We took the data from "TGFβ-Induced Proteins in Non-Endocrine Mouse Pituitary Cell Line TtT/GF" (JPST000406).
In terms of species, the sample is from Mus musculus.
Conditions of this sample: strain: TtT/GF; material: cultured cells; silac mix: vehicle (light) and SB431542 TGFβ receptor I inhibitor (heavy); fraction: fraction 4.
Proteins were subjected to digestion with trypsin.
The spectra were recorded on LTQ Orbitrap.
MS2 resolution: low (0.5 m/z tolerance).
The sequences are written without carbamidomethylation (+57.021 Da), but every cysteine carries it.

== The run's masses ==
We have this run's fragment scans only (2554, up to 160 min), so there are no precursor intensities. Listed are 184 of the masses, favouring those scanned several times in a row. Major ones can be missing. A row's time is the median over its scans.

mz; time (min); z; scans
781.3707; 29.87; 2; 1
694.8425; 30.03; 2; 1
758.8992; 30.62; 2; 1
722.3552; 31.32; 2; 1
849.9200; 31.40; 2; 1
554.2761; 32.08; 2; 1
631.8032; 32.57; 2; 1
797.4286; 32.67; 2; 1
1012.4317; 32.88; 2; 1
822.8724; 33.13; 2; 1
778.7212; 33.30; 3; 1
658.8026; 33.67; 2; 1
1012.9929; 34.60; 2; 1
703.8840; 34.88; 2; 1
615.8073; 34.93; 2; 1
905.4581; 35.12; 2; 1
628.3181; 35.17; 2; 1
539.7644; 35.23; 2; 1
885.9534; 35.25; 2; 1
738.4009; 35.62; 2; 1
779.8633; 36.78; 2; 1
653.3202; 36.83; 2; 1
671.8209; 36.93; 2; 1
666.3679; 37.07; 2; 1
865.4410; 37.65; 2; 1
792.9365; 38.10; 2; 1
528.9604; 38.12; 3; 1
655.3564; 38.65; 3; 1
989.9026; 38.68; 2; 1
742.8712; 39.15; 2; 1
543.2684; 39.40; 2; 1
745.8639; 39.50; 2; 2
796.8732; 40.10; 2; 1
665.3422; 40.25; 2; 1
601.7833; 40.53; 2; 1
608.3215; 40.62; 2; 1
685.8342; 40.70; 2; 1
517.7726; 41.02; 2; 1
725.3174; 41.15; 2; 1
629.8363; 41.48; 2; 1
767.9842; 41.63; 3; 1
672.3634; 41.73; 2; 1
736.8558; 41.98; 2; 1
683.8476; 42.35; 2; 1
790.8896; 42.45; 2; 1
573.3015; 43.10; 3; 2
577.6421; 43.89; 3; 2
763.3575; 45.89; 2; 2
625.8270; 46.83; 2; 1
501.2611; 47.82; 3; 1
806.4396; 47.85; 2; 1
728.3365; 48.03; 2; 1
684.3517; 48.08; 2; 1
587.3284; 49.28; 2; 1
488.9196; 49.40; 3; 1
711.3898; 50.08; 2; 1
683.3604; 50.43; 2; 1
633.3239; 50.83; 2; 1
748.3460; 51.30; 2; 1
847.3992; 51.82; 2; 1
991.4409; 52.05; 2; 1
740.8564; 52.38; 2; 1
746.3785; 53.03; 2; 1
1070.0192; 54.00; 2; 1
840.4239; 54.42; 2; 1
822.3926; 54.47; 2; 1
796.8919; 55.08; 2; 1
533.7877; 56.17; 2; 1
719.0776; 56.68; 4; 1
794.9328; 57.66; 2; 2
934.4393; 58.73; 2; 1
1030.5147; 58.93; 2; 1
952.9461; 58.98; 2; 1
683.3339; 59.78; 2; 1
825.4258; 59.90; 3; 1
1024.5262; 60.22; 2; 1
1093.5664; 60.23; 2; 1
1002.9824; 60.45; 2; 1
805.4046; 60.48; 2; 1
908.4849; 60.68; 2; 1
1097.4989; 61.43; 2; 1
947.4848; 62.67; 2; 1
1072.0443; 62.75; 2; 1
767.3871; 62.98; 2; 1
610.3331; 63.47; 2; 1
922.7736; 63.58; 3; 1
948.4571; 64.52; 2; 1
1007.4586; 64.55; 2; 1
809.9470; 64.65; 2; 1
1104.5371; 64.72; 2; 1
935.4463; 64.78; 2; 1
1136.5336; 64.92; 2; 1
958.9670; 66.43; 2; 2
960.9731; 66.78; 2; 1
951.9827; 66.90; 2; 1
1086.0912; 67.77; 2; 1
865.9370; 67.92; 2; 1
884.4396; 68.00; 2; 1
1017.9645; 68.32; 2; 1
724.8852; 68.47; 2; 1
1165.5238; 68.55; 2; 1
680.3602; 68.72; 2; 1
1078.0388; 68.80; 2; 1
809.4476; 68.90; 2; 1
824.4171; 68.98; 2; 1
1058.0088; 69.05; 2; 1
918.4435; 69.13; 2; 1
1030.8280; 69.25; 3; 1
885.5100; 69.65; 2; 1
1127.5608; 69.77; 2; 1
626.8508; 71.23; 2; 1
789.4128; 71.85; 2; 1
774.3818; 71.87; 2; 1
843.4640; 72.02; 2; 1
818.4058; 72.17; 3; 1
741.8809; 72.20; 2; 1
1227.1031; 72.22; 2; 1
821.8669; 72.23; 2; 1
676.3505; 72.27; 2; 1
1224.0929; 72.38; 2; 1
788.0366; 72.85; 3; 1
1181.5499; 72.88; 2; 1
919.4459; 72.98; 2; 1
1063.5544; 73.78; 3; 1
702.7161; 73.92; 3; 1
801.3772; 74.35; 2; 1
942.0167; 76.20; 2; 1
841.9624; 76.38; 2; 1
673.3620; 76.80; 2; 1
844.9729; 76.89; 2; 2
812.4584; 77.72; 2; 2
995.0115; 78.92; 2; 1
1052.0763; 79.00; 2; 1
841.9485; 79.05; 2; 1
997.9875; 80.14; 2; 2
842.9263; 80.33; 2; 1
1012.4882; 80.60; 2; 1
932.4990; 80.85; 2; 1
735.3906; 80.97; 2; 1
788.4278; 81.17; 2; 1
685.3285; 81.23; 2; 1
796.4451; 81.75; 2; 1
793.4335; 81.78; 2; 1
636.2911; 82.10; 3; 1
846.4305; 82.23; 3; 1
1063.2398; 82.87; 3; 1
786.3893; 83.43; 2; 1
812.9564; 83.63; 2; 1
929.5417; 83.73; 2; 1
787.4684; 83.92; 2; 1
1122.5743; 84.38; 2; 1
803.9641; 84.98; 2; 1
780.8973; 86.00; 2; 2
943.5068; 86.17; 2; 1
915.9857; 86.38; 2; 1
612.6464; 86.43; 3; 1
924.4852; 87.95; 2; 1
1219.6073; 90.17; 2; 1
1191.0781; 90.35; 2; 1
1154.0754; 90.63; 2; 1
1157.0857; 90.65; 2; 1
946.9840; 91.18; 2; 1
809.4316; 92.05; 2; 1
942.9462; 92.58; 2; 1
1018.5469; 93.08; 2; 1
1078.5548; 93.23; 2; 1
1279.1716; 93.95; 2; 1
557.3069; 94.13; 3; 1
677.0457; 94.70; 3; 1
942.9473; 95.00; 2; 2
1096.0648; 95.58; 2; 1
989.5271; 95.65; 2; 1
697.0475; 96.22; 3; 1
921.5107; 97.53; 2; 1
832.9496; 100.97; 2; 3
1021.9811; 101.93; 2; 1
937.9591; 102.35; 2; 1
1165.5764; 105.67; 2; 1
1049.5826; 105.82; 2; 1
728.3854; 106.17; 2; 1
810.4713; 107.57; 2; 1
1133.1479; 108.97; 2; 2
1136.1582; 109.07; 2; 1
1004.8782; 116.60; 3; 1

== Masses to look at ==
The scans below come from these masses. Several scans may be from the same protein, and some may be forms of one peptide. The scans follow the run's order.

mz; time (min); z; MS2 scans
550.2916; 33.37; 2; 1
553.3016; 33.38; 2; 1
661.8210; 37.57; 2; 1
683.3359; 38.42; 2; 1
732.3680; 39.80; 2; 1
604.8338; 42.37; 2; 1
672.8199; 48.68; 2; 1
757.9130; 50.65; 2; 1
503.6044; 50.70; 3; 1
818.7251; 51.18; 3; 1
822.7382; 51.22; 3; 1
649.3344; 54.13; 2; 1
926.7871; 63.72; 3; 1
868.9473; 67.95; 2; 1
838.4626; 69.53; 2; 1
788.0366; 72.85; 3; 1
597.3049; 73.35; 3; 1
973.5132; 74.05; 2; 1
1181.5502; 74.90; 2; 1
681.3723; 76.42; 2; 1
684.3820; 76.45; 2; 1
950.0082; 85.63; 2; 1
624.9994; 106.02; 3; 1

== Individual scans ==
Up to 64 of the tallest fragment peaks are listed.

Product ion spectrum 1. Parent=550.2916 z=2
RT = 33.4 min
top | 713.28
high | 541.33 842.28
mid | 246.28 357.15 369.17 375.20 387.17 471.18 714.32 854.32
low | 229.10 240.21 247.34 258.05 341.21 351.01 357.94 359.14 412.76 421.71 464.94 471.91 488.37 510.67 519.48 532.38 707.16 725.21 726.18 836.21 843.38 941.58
Matches: {"GTVEPQLEAR": "99%"}
Labelled peaks: [(713.28, "y_6"), (541.33, "precursor-18(2+)"), (842.28, "y_7"), (387.17, "b_4"), (714.32, "y_6 isotope"), (471.18, "y_4-17 or y_8(2+)"), (369.17, "b_4-18"), (357.15, "y_3-18 or y_6(2+)"), (246.28, "y_2"), (375.20, "y_3"), (854.32, "b_8"), (359.14, "a_4"), (240.21, "b_3-18"), (229.10, "y_2-17"), (843.38, "y_7 isotope"), (421.71, "y_7(2+)"), (836.21, "b_8-18"), (941.58, "y_8"), (707.16, "b_7-18")]

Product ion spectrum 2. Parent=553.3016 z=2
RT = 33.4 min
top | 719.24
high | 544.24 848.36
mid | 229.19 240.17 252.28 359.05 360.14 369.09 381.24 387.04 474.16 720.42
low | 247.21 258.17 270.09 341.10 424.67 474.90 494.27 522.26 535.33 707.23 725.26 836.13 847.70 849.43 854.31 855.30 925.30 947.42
Relative to scan 1, the neutral mass is about 6.02 Da heavier. Recurring here: scan 1's b_4 and b_8. Shifted by that mass: scan 1's y_2 to 252.28, y_3 to 381.24, y_6 to 719.24, y_7 to 848.36, y_8 to 947.42.
Matches: {"GTVEPQLEAR(+6)": "99%"}
Labelled peaks: [(719.24, "y_6"), (544.24, "precursor-18(2+)"), (848.36, "y_7"), (387.04, "b_4"), (720.42, "y_6 isotope"), (360.14, "y_6(2+)"), (369.09, "b_4-18"), (474.16, "y_8(2+)"), (381.24, "y_3"), (240.17, "b_3-18"), (252.28, "y_2"), (359.05, "a_4"), (854.31, "b_8"), (849.43, "y_7 isotope"), (947.42, "y_8"), (725.26, "b_7"), (494.27, "y_4"), (836.13, "b_8-18"), (925.30, "b_9"), (855.30, "b_8 isotope")]

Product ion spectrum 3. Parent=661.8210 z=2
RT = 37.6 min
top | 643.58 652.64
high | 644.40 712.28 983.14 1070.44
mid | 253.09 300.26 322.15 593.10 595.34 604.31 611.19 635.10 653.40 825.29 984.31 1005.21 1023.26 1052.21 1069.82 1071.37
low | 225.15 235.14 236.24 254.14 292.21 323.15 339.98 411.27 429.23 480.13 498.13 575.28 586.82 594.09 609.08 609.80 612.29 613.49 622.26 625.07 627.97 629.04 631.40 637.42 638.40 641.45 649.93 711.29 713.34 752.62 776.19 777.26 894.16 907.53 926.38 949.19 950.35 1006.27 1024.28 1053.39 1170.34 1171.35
Matches: {"DHSGTLGPEEFK(+6)": "99%"}
Labelled peaks: [(652.64, "precursor-18(2+)"), (1070.44, "y_10"), (983.14, "y_9"), (712.28, "y_6"), (253.09, "b_2"), (604.31, "y_11(2+)"), (322.15, "b_3-18"), (611.19, "b_6"), (1023.26, "b_10"), (595.34, "y_11-18(2+)"), (593.10, "b_6-18"), (984.31, "y_9 isotope"), (1071.37, "y_10 isotope"), (825.29, "y_7"), (300.26, "y_2"), (1005.21, "b_10-18"), (339.98, "b_3"), (1170.34, "b_11"), (498.13, "b_5"), (713.34, "y_6 isotope"), (926.38, "y_8"), (480.13, "b_5-18"), (411.27, "y_3-18"), (612.29, "b_6 isotope"), (894.16, "b_9"), (1006.27, "b_10-18 isotope"), (235.14, "b_2-18"), (1171.35, "b_11 isotope"), (594.09, "b_6-18 isotope"), (1024.28, "b_10 isotope")]

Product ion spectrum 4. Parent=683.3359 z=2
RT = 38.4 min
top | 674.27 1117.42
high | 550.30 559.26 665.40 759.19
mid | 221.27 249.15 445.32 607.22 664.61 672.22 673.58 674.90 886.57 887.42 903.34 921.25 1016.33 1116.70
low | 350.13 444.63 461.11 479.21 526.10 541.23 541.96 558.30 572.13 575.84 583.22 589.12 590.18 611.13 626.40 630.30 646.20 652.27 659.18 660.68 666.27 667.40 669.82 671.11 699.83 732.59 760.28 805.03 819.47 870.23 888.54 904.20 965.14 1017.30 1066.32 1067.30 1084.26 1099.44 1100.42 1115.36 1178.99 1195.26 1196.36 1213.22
Matches: {"TFTEQSNIYEK(+6)": "99%"}
Labelled peaks: [(674.27, "precursor-18(2+)"), (1117.42, "y_9"), (550.30, "y_9-18(2+)"), (759.19, "y_6"), (559.26, "y_9(2+)"), (445.32, "y_3"), (887.42, "y_7"), (1016.33, "y_8"), (221.27, "a_2"), (903.34, "b_8-18"), (921.25, "b_8"), (249.15, "b_2"), (672.22, "y_5"), (607.22, "b_5"), (558.30, "y_4"), (461.11, "b_4-18"), (479.21, "b_4"), (1084.26, "b_9"), (1066.32, "b_9-18"), (589.12, "b_5-18"), (1017.30, "y_8 isotope"), (1099.44, "y_9-18"), (760.28, "y_6 isotope"), (541.23, "y_4-17"), (888.54, "y_7 isotope")]

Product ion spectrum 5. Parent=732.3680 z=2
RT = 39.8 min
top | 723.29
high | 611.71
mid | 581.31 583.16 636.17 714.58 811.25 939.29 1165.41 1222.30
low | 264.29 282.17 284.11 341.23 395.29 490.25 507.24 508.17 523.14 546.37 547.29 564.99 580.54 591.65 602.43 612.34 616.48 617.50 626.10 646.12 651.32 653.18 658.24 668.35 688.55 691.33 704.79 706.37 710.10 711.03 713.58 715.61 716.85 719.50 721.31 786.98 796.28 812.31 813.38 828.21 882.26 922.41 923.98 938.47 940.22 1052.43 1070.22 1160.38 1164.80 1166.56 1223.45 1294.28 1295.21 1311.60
Matches: {"QLGPEGACQQLEK(+6)": "99%"}
Labelled peaks: [(723.29, "precursor-18(2+)"), (611.71, "y_11(2+)"), (939.29, "y_8"), (811.25, "y_6"), (1222.30, "y_11"), (583.16, "y_10(2+)"), (636.17, "b_7-17"), (651.32, "y_5"), (882.26, "y_7"), (940.22, "y_8 isotope"), (523.14, "y_4"), (1052.43, "b_10-17"), (508.17, "b_5-17"), (395.29, "y_3"), (507.24, "b_5-18"), (812.31, "y_6 isotope"), (1223.45, "y_11 isotope"), (653.18, "b_7")]

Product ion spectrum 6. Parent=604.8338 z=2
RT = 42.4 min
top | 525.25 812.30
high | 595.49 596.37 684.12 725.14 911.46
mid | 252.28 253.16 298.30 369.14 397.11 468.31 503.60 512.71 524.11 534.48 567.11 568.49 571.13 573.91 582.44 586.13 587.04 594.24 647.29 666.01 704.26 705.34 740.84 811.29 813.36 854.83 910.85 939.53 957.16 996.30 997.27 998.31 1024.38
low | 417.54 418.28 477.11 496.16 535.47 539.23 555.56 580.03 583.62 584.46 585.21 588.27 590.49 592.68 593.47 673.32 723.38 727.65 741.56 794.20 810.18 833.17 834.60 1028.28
Matches: {"IALVSEAGSEAR(+6)": "99%"}
Labelled peaks: [(812.30, "y_8"), (525.25, "y_5"), (595.49, "precursor-18(2+)"), (911.46, "y_9"), (725.14, "y_7"), (684.12, "b_7"), (468.31, "y_4"), (369.14, "a_4"), (512.71, "y_10(2+)"), (397.11, "b_4"), (252.28, "y_2"), (298.30, "b_3"), (1024.38, "y_10"), (813.36, "y_8 isotope"), (939.53, "b_10-18"), (741.56, "b_8"), (723.38, "b_8-18")]

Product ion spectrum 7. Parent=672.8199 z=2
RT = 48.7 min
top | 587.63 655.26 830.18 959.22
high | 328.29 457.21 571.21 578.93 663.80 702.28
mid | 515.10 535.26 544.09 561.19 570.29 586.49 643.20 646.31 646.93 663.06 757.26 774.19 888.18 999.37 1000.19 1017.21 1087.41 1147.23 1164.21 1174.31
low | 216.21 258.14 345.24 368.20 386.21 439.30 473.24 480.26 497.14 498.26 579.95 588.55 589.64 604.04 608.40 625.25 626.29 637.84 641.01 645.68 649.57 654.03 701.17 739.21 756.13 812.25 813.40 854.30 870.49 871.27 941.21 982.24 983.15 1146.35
Matches: {"GISQEQMNEFR(+6)": "99%"}
Labelled peaks: [(587.63, "y_9(2+)"), (830.18, "y_6"), (959.22, "y_7"), (571.21, "y_4"), (702.28, "y_5"), (328.29, "y_2"), (663.80, "precursor-18(2+)"), (457.21, "y_3"), (1000.19, "b_9-17"), (1017.21, "b_9"), (1174.31, "y_9"), (774.19, "b_7"), (535.26, "y_8-18(2+)"), (544.09, "y_8(2+)"), (643.20, "b_6"), (515.10, "b_5"), (1164.21, "b_10"), (1147.23, "b_10-17"), (888.18, "b_8"), (757.26, "b_7-17"), (999.37, "b_9-18"), (1087.41, "y_8"), (871.27, "b_8-17"), (497.14, "b_5-18"), (756.13, "b_7-18"), (480.26, "y_7(2+)"), (941.21, "y_7-18"), (625.25, "b_6-18"), (258.14, "b_3"), (1146.35, "b_10-18"), (386.21, "b_4"), (368.20, "b_4-18"), (812.25, "y_6-18")]

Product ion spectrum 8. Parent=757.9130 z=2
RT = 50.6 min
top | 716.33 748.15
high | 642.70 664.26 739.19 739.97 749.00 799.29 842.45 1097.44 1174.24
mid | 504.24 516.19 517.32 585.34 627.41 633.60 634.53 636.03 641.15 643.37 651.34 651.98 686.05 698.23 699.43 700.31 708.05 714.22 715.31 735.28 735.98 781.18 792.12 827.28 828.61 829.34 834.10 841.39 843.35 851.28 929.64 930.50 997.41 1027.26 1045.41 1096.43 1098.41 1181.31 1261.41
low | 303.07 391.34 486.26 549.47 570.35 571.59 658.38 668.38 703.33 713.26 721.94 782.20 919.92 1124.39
Matches: {"VLQEDTLPDLHTK(+6)": "99%"}
Labelled peaks: [(716.33, "y_6"), (642.70, "y_11-18(2+)"), (1174.24, "y_10"), (799.29, "b_7"), (1096.43, "a_10"), (1045.41, "y_9"), (930.50, "y_8"), (686.05, "b_6"), (781.18, "b_7-18"), (698.23, "y_6-18"), (504.24, "y_4"), (651.98, "y_11(2+)"), (1261.41, "b_11"), (829.34, "y_7"), (699.43, "y_6-18 isotope"), (585.34, "b_5"), (486.26, "y_4-18"), (1124.39, "b_10")]

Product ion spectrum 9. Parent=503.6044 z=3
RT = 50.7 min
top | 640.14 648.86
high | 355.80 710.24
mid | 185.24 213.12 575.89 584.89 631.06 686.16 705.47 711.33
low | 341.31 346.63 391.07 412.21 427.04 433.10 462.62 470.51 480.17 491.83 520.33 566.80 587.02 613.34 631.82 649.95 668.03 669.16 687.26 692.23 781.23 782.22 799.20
Against scan 8, this peptide measures about 6.02 Da lighter. Recurring here: scan 8's b_6 and b_7. Shifted by that mass, divided by the ion's charge: scan 8's y_6 to 710.24, y_11(2+) to 648.86.
Matches: {"VLQEDTLPDLHTK": "99%"}
Labelled peaks: [(648.86, "y_11(2+)"), (640.14, "y_11-18(2+) or y_11-17(2+)"), (710.24, "y_6"), (355.80, "y_6(2+)"), (584.89, "y_10(2+)"), (705.47, "y_12(2+)"), (686.16, "b_6"), (213.12, "b_2"), (711.33, "y_6 isotope"), (631.06, "b_11(2+)"), (575.89, "y_10-18(2+)"), (799.20, "b_7"), (470.51, "y_12(3+)"), (433.10, "y_11(3+)"), (346.63, "y_6-18(2+)"), (781.23, "b_7-18"), (520.33, "y_9(2+)"), (687.26, "b_6 isotope"), (782.22, "b_7-18 isotope")]

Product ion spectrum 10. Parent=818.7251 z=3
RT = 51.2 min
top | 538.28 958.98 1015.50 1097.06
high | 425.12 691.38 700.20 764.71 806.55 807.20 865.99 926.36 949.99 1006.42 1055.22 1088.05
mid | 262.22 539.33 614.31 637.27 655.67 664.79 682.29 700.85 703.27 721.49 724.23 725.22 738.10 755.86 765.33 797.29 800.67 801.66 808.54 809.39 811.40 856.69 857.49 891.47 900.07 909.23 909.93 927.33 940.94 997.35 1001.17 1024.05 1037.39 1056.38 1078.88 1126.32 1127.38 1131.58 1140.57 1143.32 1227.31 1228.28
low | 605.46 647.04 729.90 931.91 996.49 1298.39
Matches: {"ERPAPAVSSTCATAEDSSVLYSR": "99%"}
Labelled peaks: [(1015.50, "b_20(2+)"), (1097.06, "b_21(2+)"), (958.98, "b_19(2+)"), (538.28, "y_4"), (949.99, "b_19-18(2+)"), (1055.22, "y_9"), (425.12, "y_3"), (700.20, "b_14(2+)"), (691.38, "b_14-18(2+)"), (764.71, "b_15(2+)"), (1088.05, "b_21-18(2+)"), (926.36, "y_8"), (1006.42, "b_20-18(2+)"), (865.99, "b_17(2+)"), (664.79, "b_13(2+)"), (1126.32, "y_10"), (1140.57, "b_22(2+)"), (724.23, "y_6"), (1227.31, "y_11 or b_12"), (637.27, "y_5"), (909.23, "b_18(2+) or y_8-17"), (614.31, "y_11(2+) or b_12(2+)"), (1056.38, "y_9 isotope"), (262.22, "y_2"), (655.67, "b_13-18(2+)"), (811.40, "y_7"), (755.86, "b_15-18(2+)"), (856.69, "b_17-18(2+)"), (1127.38, "y_10 isotope"), (703.27, "b_7-18"), (539.33, "y_4 isotope"), (927.33, "y_8 isotope"), (725.22, "y_6 isotope"), (1037.39, "y_9-18"), (996.49, "b_10"), (729.90, "y_13(2+)"), (1298.39, "y_12")]

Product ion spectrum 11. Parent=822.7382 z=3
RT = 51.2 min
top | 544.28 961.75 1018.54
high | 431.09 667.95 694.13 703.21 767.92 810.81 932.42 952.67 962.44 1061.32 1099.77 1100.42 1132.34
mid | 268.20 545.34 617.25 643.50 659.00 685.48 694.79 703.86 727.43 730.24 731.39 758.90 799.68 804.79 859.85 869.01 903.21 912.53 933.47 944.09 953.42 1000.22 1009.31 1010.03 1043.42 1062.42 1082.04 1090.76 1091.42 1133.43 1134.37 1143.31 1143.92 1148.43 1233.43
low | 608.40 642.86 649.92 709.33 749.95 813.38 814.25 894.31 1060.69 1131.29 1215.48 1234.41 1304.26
Matches: {"ER(+6)PAPAVSSTCATAEDSSVLYSR(+6)": "99%"}
Labelled peaks: [(1018.54, "b_20(2+)"), (544.28, "y_4"), (961.75, "b_19(2+)"), (1099.77, "b_21(2+)"), (1061.32, "y_9"), (431.09, "y_3"), (767.92, "b_15(2+)"), (703.21, "b_14(2+)"), (667.95, "b_13(2+)"), (932.42, "y_8"), (694.13, "b_14-18(2+)"), (1132.34, "y_10"), (912.53, "b_18(2+)"), (869.01, "b_17(2+)"), (1091.42, "b_21-17(2+) or b_21-18(2+)"), (643.50, "y_5 or y_12-18(2+)"), (617.25, "y_11(2+) or b_12(2+)"), (730.24, "y_6"), (1009.31, "b_20-18(2+)"), (1233.43, "y_11 or b_12"), (268.20, "y_2"), (859.85, "b_17-18(2+)"), (1062.42, "y_9 isotope"), (903.21, "b_18-18(2+)"), (1143.31, "b_22(2+)"), (727.43, "b_7"), (1133.43, "y_10 isotope"), (758.90, "b_15-18(2+)"), (731.39, "y_6 isotope"), (1043.42, "y_9-18"), (545.34, "y_4 isotope"), (933.47, "y_8 isotope"), (709.33, "b_7-18")]

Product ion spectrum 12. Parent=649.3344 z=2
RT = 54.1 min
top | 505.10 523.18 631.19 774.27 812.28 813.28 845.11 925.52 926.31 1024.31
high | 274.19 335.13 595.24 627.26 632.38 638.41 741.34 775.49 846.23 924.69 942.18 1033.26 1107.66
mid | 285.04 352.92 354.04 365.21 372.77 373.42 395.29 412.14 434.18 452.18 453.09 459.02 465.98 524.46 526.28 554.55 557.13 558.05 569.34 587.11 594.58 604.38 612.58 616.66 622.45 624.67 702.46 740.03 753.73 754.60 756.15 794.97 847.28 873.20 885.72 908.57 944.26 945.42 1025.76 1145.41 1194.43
Matches: {"LCVIAECGELK(+6)": "99%"}
Labelled peaks: [(1024.31, "y_9"), (812.28, "y_7"), (925.52, "y_8"), (274.19, "b_2"), (741.34, "y_6"), (595.24, "y_5-17"), (395.29, "y_3"), (557.13, "b_5"), (452.18, "y_4"), (1145.41, "b_10"), (434.18, "y_4-18"), (373.42, "b_3")]

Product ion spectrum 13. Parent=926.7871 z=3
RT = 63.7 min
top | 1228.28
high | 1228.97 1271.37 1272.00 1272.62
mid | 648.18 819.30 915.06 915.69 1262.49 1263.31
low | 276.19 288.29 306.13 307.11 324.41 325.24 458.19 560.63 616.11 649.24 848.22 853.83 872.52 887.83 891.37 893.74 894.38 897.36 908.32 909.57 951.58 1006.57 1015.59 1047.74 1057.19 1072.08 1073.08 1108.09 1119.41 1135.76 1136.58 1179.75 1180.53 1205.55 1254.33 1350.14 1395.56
Matches: {"VHSPSGALEECYVTEIDQDK(+6)YAVR(+6)": "90%"}
Labelled peaks: [(1228.28, "y_21(2+)"), (1272.00, "y_22(2+)"), (1262.49, "y_22-18(2+)"), (648.18, "y_5"), (819.30, "y_21(3+)"), (306.13, "b_3-18"), (848.22, "y_22(3+)"), (1072.08, "y_17(2+)"), (891.37, "y_7"), (649.24, "y_5 isotope")]

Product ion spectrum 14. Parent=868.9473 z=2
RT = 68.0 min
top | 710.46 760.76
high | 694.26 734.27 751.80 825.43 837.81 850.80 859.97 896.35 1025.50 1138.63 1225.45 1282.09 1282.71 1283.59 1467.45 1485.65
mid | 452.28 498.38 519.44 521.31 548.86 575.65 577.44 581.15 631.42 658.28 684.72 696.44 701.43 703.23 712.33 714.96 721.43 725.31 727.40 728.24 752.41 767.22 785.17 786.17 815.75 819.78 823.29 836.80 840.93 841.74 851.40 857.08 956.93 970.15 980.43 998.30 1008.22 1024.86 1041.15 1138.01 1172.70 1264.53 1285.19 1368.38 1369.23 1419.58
Matches: {"SETHGSLEEAMLTVVK(+6)": "99%"}
Labelled peaks: [(710.46, "y_13(2+)"), (760.76, "y_14(2+)"), (1282.71, "y_12"), (859.97, "precursor-18(2+)"), (896.35, "y_8"), (1225.45, "y_11"), (1138.63, "y_10"), (1025.50, "y_9"), (825.43, "y_15(2+)"), (694.26, "b_7-18"), (1283.59, "y_12 isotope"), (1485.65, "b_14"), (581.15, "b_6-18"), (696.44, "y_6"), (712.33, "b_7"), (452.28, "y_4"), (823.29, "b_8-18"), (1419.58, "y_13")]

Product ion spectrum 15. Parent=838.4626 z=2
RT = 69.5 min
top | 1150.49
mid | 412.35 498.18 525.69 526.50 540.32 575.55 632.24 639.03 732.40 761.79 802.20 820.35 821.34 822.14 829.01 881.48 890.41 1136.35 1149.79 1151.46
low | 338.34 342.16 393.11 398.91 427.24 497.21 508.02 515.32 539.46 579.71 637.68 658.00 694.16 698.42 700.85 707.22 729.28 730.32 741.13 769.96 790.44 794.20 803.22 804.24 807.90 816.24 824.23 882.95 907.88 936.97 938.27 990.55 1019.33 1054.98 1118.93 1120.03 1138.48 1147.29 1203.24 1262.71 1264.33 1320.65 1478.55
Matches: {"VLAELPATELVQACR(+6)": "99%"}
Labelled peaks: [(1150.49, "y_10"), (639.03, "y_5"), (540.32, "y_4"), (412.35, "y_3"), (1151.46, "y_10 isotope"), (881.48, "y_7"), (526.50, "b_5")]

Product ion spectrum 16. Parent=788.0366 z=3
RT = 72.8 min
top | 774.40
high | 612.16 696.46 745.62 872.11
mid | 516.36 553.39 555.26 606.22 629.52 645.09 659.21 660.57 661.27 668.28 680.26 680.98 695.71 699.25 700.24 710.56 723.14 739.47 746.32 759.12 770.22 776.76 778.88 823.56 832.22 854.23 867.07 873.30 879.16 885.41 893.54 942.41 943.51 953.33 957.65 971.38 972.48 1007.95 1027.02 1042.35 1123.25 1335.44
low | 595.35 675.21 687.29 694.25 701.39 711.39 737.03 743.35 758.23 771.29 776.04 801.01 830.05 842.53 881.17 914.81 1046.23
Matches: {"LTESPCALVASQYGWSGNMER(+6)": "99%"}
Labelled peaks: [(612.16, "y_5"), (745.62, "y_13(2+)"), (696.46, "y_12(2+)"), (872.11, "b_8"), (699.25, "y_6"), (660.57, "y_11(2+)"), (971.38, "b_9"), (854.23, "b_8-18"), (942.41, "y_8"), (953.33, "b_9-18"), (885.41, "y_7"), (739.47, "b_14(2+)"), (1027.02, "b_19(2+)"), (832.22, "b_15(2+)"), (943.51, "y_8 isotope"), (867.07, "b_16-18(2+)"), (700.24, "y_6 isotope"), (972.48, "b_9 isotope"), (1042.35, "b_10"), (873.30, "b_8 isotope"), (759.12, "b_7"), (555.26, "y_4")]

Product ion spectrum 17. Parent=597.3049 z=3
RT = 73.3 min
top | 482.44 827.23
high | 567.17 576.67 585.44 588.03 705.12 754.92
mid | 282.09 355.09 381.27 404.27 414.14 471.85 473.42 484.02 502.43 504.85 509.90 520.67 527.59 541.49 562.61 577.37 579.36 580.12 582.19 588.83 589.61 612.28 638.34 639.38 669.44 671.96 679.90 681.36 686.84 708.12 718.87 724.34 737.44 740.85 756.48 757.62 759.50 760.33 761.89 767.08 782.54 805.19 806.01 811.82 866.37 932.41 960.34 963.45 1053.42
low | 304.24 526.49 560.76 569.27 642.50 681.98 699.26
Matches: {"NHIEDFAPEVAWVTR(+6)": "99%"}
Labelled peaks: [(482.44, "y_8(2+)"), (827.23, "b_7"), (576.67, "b_10(2+)"), (754.92, "b_13(2+)"), (567.17, "y_4"), (705.12, "b_12(2+) or y_12-17(2+)"), (381.27, "y_3"), (282.09, "y_2"), (805.19, "b_14(2+)"), (963.45, "y_8"), (638.34, "y_5"), (737.44, "y_6"), (612.28, "b_11(2+)"), (414.14, "b_7(2+)"), (866.37, "y_7"), (639.38, "y_5 isotope"), (1053.42, "b_9")]

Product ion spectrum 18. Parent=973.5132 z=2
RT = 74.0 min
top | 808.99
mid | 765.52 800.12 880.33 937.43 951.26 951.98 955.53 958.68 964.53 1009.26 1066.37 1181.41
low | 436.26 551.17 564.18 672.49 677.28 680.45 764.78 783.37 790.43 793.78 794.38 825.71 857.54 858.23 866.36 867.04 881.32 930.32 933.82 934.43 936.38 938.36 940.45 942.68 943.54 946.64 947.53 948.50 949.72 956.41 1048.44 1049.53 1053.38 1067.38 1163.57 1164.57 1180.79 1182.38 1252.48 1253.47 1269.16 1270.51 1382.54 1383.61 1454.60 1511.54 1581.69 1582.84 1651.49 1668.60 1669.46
Matches: {"TLDSWR(+6)DEFLIQASPR(+6)": "99%"}
Labelled peaks: [(808.99, "y_13(2+)"), (1066.37, "y_9"), (937.43, "y_8"), (880.33, "b_7"), (800.12, "y_13-18(2+)"), (964.53, "precursor-18(2+)"), (1181.41, "y_10"), (1009.26, "b_8"), (938.36, "y_8 isotope"), (1067.38, "y_9 isotope"), (866.36, "y_14(2+)"), (1182.38, "y_10 isotope"), (677.28, "y_6"), (1382.54, "b_11"), (564.18, "y_5"), (857.54, "y_14-18(2+)"), (790.43, "y_7"), (881.32, "b_7 isotope"), (1048.44, "y_9-18"), (436.26, "y_4"), (1383.61, "b_11 isotope")]

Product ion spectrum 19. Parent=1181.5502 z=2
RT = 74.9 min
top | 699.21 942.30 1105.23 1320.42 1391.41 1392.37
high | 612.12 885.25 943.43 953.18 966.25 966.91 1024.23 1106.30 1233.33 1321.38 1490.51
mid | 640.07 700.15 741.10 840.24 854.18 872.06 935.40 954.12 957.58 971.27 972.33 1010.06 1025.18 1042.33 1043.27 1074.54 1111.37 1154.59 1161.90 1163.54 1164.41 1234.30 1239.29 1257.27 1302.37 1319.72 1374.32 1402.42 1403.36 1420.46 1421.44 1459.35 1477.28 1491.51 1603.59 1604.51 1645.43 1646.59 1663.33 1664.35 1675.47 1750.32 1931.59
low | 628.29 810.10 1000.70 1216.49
Same neutral mass as scan 16, in a different charge state, but 2 min later. The peaks in common include scan 16's b_9, b_10, y_5, y_6, y_7 and y_8.
Matches: {"LTESPCALVASQYGWSGNMER(+6)": "99%"}
Labelled peaks: [(1391.41, "y_12"), (942.30, "y_8"), (1320.42, "y_11"), (699.21, "y_6"), (1392.37, "y_12 isotope"), (1105.23, "y_9"), (1321.38, "y_11 isotope"), (1490.51, "y_13"), (966.25, "y_17(2+)"), (953.18, "b_9-18"), (1106.30, "y_9 isotope"), (943.43, "y_8 isotope"), (1233.33, "y_10"), (885.25, "y_7"), (612.12, "y_5"), (1010.06, "y_18(2+)"), (1491.51, "y_13 isotope"), (1603.59, "y_14"), (971.27, "b_9"), (1042.33, "b_10"), (700.15, "y_6 isotope"), (954.12, "b_9-18 isotope"), (1646.59, "b_15-17"), (854.18, "b_8-18"), (1420.46, "b_13"), (1604.51, "y_14 isotope"), (972.33, "b_9 isotope"), (741.10, "b_7-18"), (1421.44, "b_13 isotope"), (1403.36, "b_13-17"), (1234.30, "y_10 isotope"), (1402.42, "b_13-18"), (1111.37, "b_11-18"), (1043.27, "b_10 isotope"), (1374.32, "y_12-17"), (1302.37, "y_11-18"), (1074.54, "y_19(2+)"), (1931.59, "y_17"), (1216.49, "y_10-17")]

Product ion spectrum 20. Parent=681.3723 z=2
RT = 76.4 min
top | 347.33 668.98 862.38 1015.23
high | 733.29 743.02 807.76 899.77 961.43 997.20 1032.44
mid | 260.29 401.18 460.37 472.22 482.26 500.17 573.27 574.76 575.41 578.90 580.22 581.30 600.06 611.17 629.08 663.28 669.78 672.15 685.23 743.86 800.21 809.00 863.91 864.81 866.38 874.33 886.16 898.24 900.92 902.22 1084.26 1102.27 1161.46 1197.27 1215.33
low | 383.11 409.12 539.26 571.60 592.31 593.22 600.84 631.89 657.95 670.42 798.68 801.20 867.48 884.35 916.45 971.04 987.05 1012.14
Matches: {"VTEAVECLLSLK": "99%"}
Labelled peaks: [(1015.23, "b_9"), (347.33, "y_3"), (862.38, "y_7"), (961.43, "y_8"), (733.29, "y_6"), (1032.44, "y_9"), (672.15, "precursor-18(2+)"), (1161.46, "y_10"), (460.37, "y_4"), (500.17, "b_5"), (902.22, "b_8"), (581.30, "y_10(2+)"), (1084.26, "b_10-18"), (629.08, "b_6"), (482.26, "b_5-18"), (260.29, "y_2"), (1215.33, "b_11"), (401.18, "b_4"), (611.17, "b_6-18"), (1102.27, "b_10"), (573.27, "y_5"), (874.33, "a_8"), (383.11, "b_4-18"), (884.35, "b_8-18"), (631.89, "y_11(2+)")]

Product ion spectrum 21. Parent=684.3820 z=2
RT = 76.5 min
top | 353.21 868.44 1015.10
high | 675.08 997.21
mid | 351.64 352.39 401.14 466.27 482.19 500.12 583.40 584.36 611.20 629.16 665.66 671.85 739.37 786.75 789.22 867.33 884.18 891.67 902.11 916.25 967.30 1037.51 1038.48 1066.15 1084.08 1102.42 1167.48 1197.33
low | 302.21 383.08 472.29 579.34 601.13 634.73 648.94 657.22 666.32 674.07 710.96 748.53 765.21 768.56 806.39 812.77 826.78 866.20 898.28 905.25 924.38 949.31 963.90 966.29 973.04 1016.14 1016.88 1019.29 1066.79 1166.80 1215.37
Relative to scan 20, this peptide measures about 6.02 Da heavier. The peaks in common include that scan's b_4, b_5, b_6, b_10 and b_11. Shifted by that mass: scan 20's y_3 to 353.21, y_4 to 466.27, y_5 to 579.34, y_6 to 739.37, y_7 to 868.44.
Matches: {"VTEAVECLLSLK(+6)": "99%"}
Labelled peaks: [(353.21, "y_3"), (868.44, "y_7"), (675.08, "precursor-18(2+)"), (967.30, "y_8"), (739.37, "y_6"), (1038.48, "y_9"), (789.22, "b_7"), (466.27, "y_4"), (1167.48, "y_10"), (500.12, "b_5"), (401.14, "b_4"), (482.19, "b_5-18"), (584.36, "y_10(2+)"), (611.20, "b_6-18"), (1102.42, "b_10"), (629.16, "b_6"), (634.73, "y_11(2+)"), (383.08, "b_4-18"), (579.34, "y_5"), (1215.37, "b_11")]

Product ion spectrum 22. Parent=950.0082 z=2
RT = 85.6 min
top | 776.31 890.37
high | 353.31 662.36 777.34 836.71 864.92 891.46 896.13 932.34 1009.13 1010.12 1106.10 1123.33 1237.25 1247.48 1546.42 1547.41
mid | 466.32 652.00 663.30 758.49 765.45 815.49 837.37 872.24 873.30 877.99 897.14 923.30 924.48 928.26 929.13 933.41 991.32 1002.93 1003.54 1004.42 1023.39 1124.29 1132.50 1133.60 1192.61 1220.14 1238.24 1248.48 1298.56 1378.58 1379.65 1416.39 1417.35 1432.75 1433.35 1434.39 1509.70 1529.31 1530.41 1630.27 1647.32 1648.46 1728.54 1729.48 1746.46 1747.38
Matches: {"ILYMMDEINNPVLTVK(+6)": "99%"}
Labelled peaks: [(890.37, "y_8"), (776.31, "y_7"), (1546.42, "b_13"), (662.36, "y_6"), (1547.41, "b_13 isotope"), (1009.13, "b_8"), (353.31, "y_3"), (1247.48, "y_11"), (1237.25, "b_10"), (891.46, "y_8 isotope"), (896.13, "b_7"), (1010.12, "b_8 isotope"), (777.34, "y_7 isotope"), (1123.33, "b_9"), (836.71, "y_14(2+)"), (1248.48, "y_11 isotope"), (1433.35, "b_12"), (1378.58, "y_12"), (1003.54, "y_9"), (1132.50, "y_10"), (466.32, "y_4"), (897.14, "b_7 isotope"), (1004.42, "y_9 isotope"), (1238.24, "b_10 isotope"), (1379.65, "y_12 isotope"), (1434.39, "b_12 isotope"), (663.30, "y_6 isotope"), (991.32, "b_8-18"), (873.30, "y_8-17"), (1746.46, "b_15"), (652.00, "b_5"), (1747.38, "b_15 isotope"), (1133.60, "y_10 isotope"), (1417.35, "b_12-17 isotope"), (758.49, "y_7-18"), (1124.29, "b_9 isotope"), (1416.39, "b_12-17"), (1509.70, "y_13")]

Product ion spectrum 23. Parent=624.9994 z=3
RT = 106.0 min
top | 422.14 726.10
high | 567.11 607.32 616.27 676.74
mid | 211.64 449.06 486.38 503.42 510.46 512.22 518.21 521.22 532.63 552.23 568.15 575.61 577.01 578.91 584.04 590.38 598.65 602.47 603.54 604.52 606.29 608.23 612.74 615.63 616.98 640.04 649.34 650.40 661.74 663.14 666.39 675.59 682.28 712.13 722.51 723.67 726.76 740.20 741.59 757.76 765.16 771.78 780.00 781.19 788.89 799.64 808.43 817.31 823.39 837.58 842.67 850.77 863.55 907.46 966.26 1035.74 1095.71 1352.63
Matches: {"TSFIQYLLEQEVPGSR(+6)": "99%"}
Labelled peaks: [(726.10, "b_12(2+)"), (422.14, "y_4"), (676.74, "b_11(2+)"), (567.11, "y_10(2+)"), (650.40, "y_6"), (449.06, "b_4"), (521.22, "y_5"), (612.74, "b_10(2+)"), (510.46, "y_9(2+)"), (966.26, "b_8"), (577.01, "b_5"), (740.20, "b_6"), (1352.63, "b_11"), (907.46, "y_8"), (842.67, "y_14(2+)"), (211.64, "y_4(2+)")]

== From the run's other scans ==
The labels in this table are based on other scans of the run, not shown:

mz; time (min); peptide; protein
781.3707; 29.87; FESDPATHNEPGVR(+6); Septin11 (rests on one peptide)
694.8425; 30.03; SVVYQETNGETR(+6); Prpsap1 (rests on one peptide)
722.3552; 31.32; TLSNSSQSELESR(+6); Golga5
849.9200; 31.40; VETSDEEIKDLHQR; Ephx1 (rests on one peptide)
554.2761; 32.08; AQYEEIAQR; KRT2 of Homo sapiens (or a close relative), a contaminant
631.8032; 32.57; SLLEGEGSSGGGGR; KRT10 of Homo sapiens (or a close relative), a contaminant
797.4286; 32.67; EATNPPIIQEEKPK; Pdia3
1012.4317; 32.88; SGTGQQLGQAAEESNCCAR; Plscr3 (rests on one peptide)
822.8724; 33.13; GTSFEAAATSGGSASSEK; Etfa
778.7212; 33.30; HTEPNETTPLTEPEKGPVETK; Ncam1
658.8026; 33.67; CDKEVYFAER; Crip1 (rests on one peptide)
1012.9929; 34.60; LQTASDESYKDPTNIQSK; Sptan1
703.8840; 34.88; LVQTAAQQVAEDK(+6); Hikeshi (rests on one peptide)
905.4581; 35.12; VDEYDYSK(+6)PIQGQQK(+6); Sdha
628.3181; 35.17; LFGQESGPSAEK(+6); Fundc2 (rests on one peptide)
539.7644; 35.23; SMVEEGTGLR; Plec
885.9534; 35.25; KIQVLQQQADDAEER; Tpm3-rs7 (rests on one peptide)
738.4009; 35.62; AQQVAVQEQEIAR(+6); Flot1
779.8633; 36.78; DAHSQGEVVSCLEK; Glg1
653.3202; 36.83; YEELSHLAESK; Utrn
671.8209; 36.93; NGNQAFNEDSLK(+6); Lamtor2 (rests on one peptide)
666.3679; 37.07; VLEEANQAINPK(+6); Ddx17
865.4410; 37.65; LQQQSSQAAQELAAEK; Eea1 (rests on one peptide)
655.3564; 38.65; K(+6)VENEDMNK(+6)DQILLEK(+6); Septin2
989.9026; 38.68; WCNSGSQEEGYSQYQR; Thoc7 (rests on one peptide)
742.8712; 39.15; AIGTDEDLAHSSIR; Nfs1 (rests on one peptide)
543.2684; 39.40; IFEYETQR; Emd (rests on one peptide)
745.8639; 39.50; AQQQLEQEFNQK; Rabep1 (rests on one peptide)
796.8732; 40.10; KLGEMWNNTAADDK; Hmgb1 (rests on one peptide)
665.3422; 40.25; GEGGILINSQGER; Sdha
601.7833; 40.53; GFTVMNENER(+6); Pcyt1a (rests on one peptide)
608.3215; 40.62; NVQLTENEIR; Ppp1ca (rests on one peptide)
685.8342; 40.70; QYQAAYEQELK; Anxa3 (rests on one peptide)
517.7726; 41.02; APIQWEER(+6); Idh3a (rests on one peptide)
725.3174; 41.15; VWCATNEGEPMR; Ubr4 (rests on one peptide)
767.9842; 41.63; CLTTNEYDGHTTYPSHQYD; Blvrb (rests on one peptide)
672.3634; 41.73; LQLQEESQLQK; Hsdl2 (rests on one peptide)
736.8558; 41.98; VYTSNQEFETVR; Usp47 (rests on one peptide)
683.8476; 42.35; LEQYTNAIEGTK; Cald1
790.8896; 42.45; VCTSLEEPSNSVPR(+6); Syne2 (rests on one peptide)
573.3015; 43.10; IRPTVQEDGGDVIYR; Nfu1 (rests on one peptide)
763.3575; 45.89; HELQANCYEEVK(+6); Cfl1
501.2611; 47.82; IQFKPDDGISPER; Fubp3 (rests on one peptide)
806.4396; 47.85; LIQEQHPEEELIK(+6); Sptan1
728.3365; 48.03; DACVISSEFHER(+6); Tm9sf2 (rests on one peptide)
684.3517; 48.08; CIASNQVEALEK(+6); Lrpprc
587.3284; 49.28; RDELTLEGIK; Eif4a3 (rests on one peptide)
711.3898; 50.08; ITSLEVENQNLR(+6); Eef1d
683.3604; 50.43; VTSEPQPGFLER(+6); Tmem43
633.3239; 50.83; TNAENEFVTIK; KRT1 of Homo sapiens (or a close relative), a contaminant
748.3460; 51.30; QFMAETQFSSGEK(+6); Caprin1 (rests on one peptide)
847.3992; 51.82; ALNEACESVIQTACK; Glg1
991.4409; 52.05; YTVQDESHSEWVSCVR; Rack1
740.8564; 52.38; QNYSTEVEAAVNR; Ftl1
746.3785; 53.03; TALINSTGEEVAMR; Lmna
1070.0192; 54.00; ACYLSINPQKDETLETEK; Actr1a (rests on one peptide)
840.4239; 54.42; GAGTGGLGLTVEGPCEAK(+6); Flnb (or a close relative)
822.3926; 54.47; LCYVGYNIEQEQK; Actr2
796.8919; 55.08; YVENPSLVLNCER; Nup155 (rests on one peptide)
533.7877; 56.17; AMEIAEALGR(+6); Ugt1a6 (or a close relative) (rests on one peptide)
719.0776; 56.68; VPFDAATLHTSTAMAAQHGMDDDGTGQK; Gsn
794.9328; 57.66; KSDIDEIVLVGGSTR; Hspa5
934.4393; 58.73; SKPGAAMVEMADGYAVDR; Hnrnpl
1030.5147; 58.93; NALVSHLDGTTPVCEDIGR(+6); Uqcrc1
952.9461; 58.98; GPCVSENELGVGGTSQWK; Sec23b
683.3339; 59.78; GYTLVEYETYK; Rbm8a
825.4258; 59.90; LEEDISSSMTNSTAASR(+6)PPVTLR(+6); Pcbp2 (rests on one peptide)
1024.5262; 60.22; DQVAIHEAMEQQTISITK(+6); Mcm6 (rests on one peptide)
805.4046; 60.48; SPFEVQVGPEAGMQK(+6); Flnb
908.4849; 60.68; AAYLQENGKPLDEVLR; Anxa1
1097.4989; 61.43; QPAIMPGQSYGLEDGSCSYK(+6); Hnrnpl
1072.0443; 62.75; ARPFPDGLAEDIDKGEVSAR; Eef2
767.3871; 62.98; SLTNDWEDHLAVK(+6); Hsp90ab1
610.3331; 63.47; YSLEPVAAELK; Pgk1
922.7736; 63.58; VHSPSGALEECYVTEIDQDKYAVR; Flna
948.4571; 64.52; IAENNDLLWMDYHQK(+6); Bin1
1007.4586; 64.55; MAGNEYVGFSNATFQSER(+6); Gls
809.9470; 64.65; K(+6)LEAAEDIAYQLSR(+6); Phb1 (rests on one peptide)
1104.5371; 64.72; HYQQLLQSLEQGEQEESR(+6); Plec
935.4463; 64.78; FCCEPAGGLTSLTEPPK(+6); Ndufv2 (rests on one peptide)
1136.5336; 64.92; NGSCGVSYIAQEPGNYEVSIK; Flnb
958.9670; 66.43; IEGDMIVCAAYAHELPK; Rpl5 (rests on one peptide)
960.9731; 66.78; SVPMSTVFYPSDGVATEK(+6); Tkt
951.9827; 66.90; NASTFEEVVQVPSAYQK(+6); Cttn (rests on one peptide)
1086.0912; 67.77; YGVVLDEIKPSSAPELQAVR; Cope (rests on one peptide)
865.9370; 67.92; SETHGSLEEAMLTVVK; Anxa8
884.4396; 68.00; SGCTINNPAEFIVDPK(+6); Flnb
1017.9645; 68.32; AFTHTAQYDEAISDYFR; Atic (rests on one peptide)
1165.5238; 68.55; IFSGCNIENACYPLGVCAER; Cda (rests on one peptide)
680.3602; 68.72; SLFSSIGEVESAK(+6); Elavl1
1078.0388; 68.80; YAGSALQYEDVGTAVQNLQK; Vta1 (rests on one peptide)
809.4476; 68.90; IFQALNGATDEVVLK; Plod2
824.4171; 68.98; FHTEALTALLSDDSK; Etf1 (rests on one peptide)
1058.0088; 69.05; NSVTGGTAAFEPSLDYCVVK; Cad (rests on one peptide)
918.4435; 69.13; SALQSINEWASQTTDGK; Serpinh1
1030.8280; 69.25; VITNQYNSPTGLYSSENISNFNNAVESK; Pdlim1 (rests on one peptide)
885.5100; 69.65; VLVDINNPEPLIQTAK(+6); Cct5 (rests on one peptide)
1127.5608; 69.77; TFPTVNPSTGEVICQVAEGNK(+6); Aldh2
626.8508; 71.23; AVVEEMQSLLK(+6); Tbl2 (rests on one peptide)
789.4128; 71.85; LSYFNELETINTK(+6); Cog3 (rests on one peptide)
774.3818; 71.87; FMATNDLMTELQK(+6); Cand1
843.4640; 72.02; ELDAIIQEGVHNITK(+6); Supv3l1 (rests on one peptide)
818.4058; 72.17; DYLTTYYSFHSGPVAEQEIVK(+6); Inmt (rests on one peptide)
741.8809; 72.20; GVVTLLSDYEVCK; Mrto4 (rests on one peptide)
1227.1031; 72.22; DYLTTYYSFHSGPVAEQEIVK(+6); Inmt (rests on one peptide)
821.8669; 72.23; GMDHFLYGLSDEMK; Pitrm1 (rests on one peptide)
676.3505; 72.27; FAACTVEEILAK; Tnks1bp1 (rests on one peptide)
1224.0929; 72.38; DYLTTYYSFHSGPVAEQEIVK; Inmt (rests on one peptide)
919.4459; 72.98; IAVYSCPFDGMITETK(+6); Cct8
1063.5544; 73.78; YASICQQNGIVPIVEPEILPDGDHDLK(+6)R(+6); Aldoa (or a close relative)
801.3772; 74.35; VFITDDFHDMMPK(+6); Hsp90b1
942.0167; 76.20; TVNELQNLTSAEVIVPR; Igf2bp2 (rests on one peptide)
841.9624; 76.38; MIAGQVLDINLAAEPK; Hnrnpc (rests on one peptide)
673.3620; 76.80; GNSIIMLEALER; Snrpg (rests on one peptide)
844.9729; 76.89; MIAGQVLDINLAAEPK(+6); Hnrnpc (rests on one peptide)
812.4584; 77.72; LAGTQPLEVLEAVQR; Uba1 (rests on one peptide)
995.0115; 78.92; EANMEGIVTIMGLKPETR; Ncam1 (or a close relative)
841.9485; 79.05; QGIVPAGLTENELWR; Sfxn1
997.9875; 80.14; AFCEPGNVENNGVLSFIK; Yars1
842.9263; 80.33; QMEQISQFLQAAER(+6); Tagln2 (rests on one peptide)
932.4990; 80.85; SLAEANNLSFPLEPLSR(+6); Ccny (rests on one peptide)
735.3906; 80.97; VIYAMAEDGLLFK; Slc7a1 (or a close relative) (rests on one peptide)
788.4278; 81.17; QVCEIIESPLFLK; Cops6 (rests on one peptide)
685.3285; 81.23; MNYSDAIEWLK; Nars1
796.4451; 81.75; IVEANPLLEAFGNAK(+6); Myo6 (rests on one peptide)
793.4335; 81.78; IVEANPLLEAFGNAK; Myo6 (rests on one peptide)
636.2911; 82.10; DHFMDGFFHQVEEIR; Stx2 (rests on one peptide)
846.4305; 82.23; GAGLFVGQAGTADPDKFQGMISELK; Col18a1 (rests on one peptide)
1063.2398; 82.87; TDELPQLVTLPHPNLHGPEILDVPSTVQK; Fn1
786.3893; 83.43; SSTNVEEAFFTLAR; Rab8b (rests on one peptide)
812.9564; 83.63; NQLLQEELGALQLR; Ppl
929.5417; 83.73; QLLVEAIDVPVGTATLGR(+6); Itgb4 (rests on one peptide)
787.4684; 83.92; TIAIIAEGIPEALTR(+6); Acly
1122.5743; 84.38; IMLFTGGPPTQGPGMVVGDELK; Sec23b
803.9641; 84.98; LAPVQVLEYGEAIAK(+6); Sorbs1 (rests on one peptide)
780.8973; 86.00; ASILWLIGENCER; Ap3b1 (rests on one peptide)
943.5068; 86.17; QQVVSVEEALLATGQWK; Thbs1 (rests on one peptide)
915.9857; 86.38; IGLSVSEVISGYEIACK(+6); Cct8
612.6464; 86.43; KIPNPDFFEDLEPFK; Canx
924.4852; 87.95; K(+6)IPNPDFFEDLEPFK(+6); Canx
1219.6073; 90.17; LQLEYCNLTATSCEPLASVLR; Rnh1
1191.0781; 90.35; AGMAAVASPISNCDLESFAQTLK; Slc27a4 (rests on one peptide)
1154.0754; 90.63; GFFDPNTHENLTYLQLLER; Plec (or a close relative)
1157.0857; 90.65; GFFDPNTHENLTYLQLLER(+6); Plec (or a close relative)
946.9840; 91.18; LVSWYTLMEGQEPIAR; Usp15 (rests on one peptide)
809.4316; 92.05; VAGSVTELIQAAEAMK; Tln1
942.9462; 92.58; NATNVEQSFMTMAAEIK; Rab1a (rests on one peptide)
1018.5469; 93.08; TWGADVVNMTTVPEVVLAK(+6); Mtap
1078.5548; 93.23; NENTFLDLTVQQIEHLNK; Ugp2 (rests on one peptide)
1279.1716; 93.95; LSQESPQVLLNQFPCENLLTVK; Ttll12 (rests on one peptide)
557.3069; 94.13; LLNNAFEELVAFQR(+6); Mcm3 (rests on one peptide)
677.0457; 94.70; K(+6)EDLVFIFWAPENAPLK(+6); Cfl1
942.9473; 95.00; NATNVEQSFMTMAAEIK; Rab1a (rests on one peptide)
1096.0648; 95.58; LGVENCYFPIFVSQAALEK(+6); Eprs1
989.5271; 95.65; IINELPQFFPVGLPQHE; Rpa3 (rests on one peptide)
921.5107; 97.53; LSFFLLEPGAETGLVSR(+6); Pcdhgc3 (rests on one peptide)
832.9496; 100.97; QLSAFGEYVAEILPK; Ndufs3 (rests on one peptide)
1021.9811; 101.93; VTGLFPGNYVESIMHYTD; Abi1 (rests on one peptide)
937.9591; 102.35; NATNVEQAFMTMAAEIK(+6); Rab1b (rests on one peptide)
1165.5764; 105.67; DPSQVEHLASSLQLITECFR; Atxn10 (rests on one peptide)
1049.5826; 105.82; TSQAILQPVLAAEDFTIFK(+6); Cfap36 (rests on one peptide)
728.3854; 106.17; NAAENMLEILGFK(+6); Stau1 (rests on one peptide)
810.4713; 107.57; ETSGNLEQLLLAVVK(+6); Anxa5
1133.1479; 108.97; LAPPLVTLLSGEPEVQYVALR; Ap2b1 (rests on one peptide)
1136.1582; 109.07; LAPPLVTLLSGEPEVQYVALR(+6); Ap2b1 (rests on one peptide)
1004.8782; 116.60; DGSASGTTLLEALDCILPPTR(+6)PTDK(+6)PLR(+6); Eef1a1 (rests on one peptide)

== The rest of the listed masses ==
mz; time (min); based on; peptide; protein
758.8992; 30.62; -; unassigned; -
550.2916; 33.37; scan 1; GTVEPQLEAR; Flna
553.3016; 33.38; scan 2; GTVEPQLEAR(+6); Flna
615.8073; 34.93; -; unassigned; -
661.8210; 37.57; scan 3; DHSGTLGPEEFK(+6); Actn1
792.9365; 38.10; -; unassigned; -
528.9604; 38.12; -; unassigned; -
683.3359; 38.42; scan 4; TFTEQSNIYEK(+6); Dst
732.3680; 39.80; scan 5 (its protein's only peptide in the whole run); QLGPEGACQQLEK(+6); Tp53bp1 (rests on one peptide)
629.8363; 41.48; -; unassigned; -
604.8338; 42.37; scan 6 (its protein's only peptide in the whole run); IALVSEAGSEAR(+6); Tmem63a (rests on one peptide)
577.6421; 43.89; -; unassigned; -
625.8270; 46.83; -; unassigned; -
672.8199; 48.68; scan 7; GISQEQMNEFR(+6); Actn1
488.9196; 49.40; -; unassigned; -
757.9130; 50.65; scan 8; VLQEDTLPDLHTK(+6); Bsg
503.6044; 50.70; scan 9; VLQEDTLPDLHTK; Bsg
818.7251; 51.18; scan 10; ERPAPAVSSTCATAEDSSVLYSR; Eprs1
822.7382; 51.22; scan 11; ER(+6)PAPAVSSTCATAEDSSVLYSR(+6); Eprs1
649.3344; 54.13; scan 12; LCVIAECGELK(+6); Ppid
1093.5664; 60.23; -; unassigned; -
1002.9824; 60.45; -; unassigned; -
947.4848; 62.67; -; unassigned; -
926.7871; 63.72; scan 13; VHSPSGALEECYVTEIDQDK(+6)YAVR(+6); Flna
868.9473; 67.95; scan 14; SETHGSLEEAMLTVVK(+6); Anxa8
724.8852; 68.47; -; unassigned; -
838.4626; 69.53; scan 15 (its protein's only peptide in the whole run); VLAELPATELVQACR(+6); Fbxo2 (rests on one peptide)
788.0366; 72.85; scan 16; LTESPCALVASQYGWSGNMER(+6); Hsp90b1
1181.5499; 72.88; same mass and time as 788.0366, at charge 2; LTESPCALVASQYGWSGNMER(+6); Hsp90b1
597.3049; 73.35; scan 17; NHIEDFAPEVAWVTR(+6); Eprs1
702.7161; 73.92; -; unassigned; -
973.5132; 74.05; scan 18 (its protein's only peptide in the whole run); TLDSWR(+6)DEFLIQASPR(+6); Rab7a (rests on one peptide)
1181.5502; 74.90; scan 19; LTESPCALVASQYGWSGNMER(+6); Hsp90b1
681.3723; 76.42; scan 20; VTEAVECLLSLK; Eprs1
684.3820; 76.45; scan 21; VTEAVECLLSLK(+6); Eprs1
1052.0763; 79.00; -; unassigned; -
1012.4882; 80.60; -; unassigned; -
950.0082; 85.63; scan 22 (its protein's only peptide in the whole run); ILYMMDEINNPVLTVK(+6); Mtco2 (rests on one peptide)
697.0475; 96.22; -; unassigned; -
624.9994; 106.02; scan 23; TSFIQYLLEQEVPGSR(+6); Ehd2

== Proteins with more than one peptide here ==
- Scans 1, 2 and 13: 2 peptides of Filamin-A (Flna, Q8BTM8). These scans cover residues 428-437 and 2368-2391 of its 2647 residues.
- Scans 3 and 7: 2 peptides of Alpha-actinin-1 (Actn1, Q7TPR4). These scans cover residues 742-752 and 761-772 of its 892 residues.
- Scans 10, 11, 17, 20 and 21: 3 peptides of Bifunctional glutamate/proline--tRNA ligase (Eprs1, Q8CGC7). These scans cover residues 734-756, 850-861 and 1092-1106 of its 1512 residues.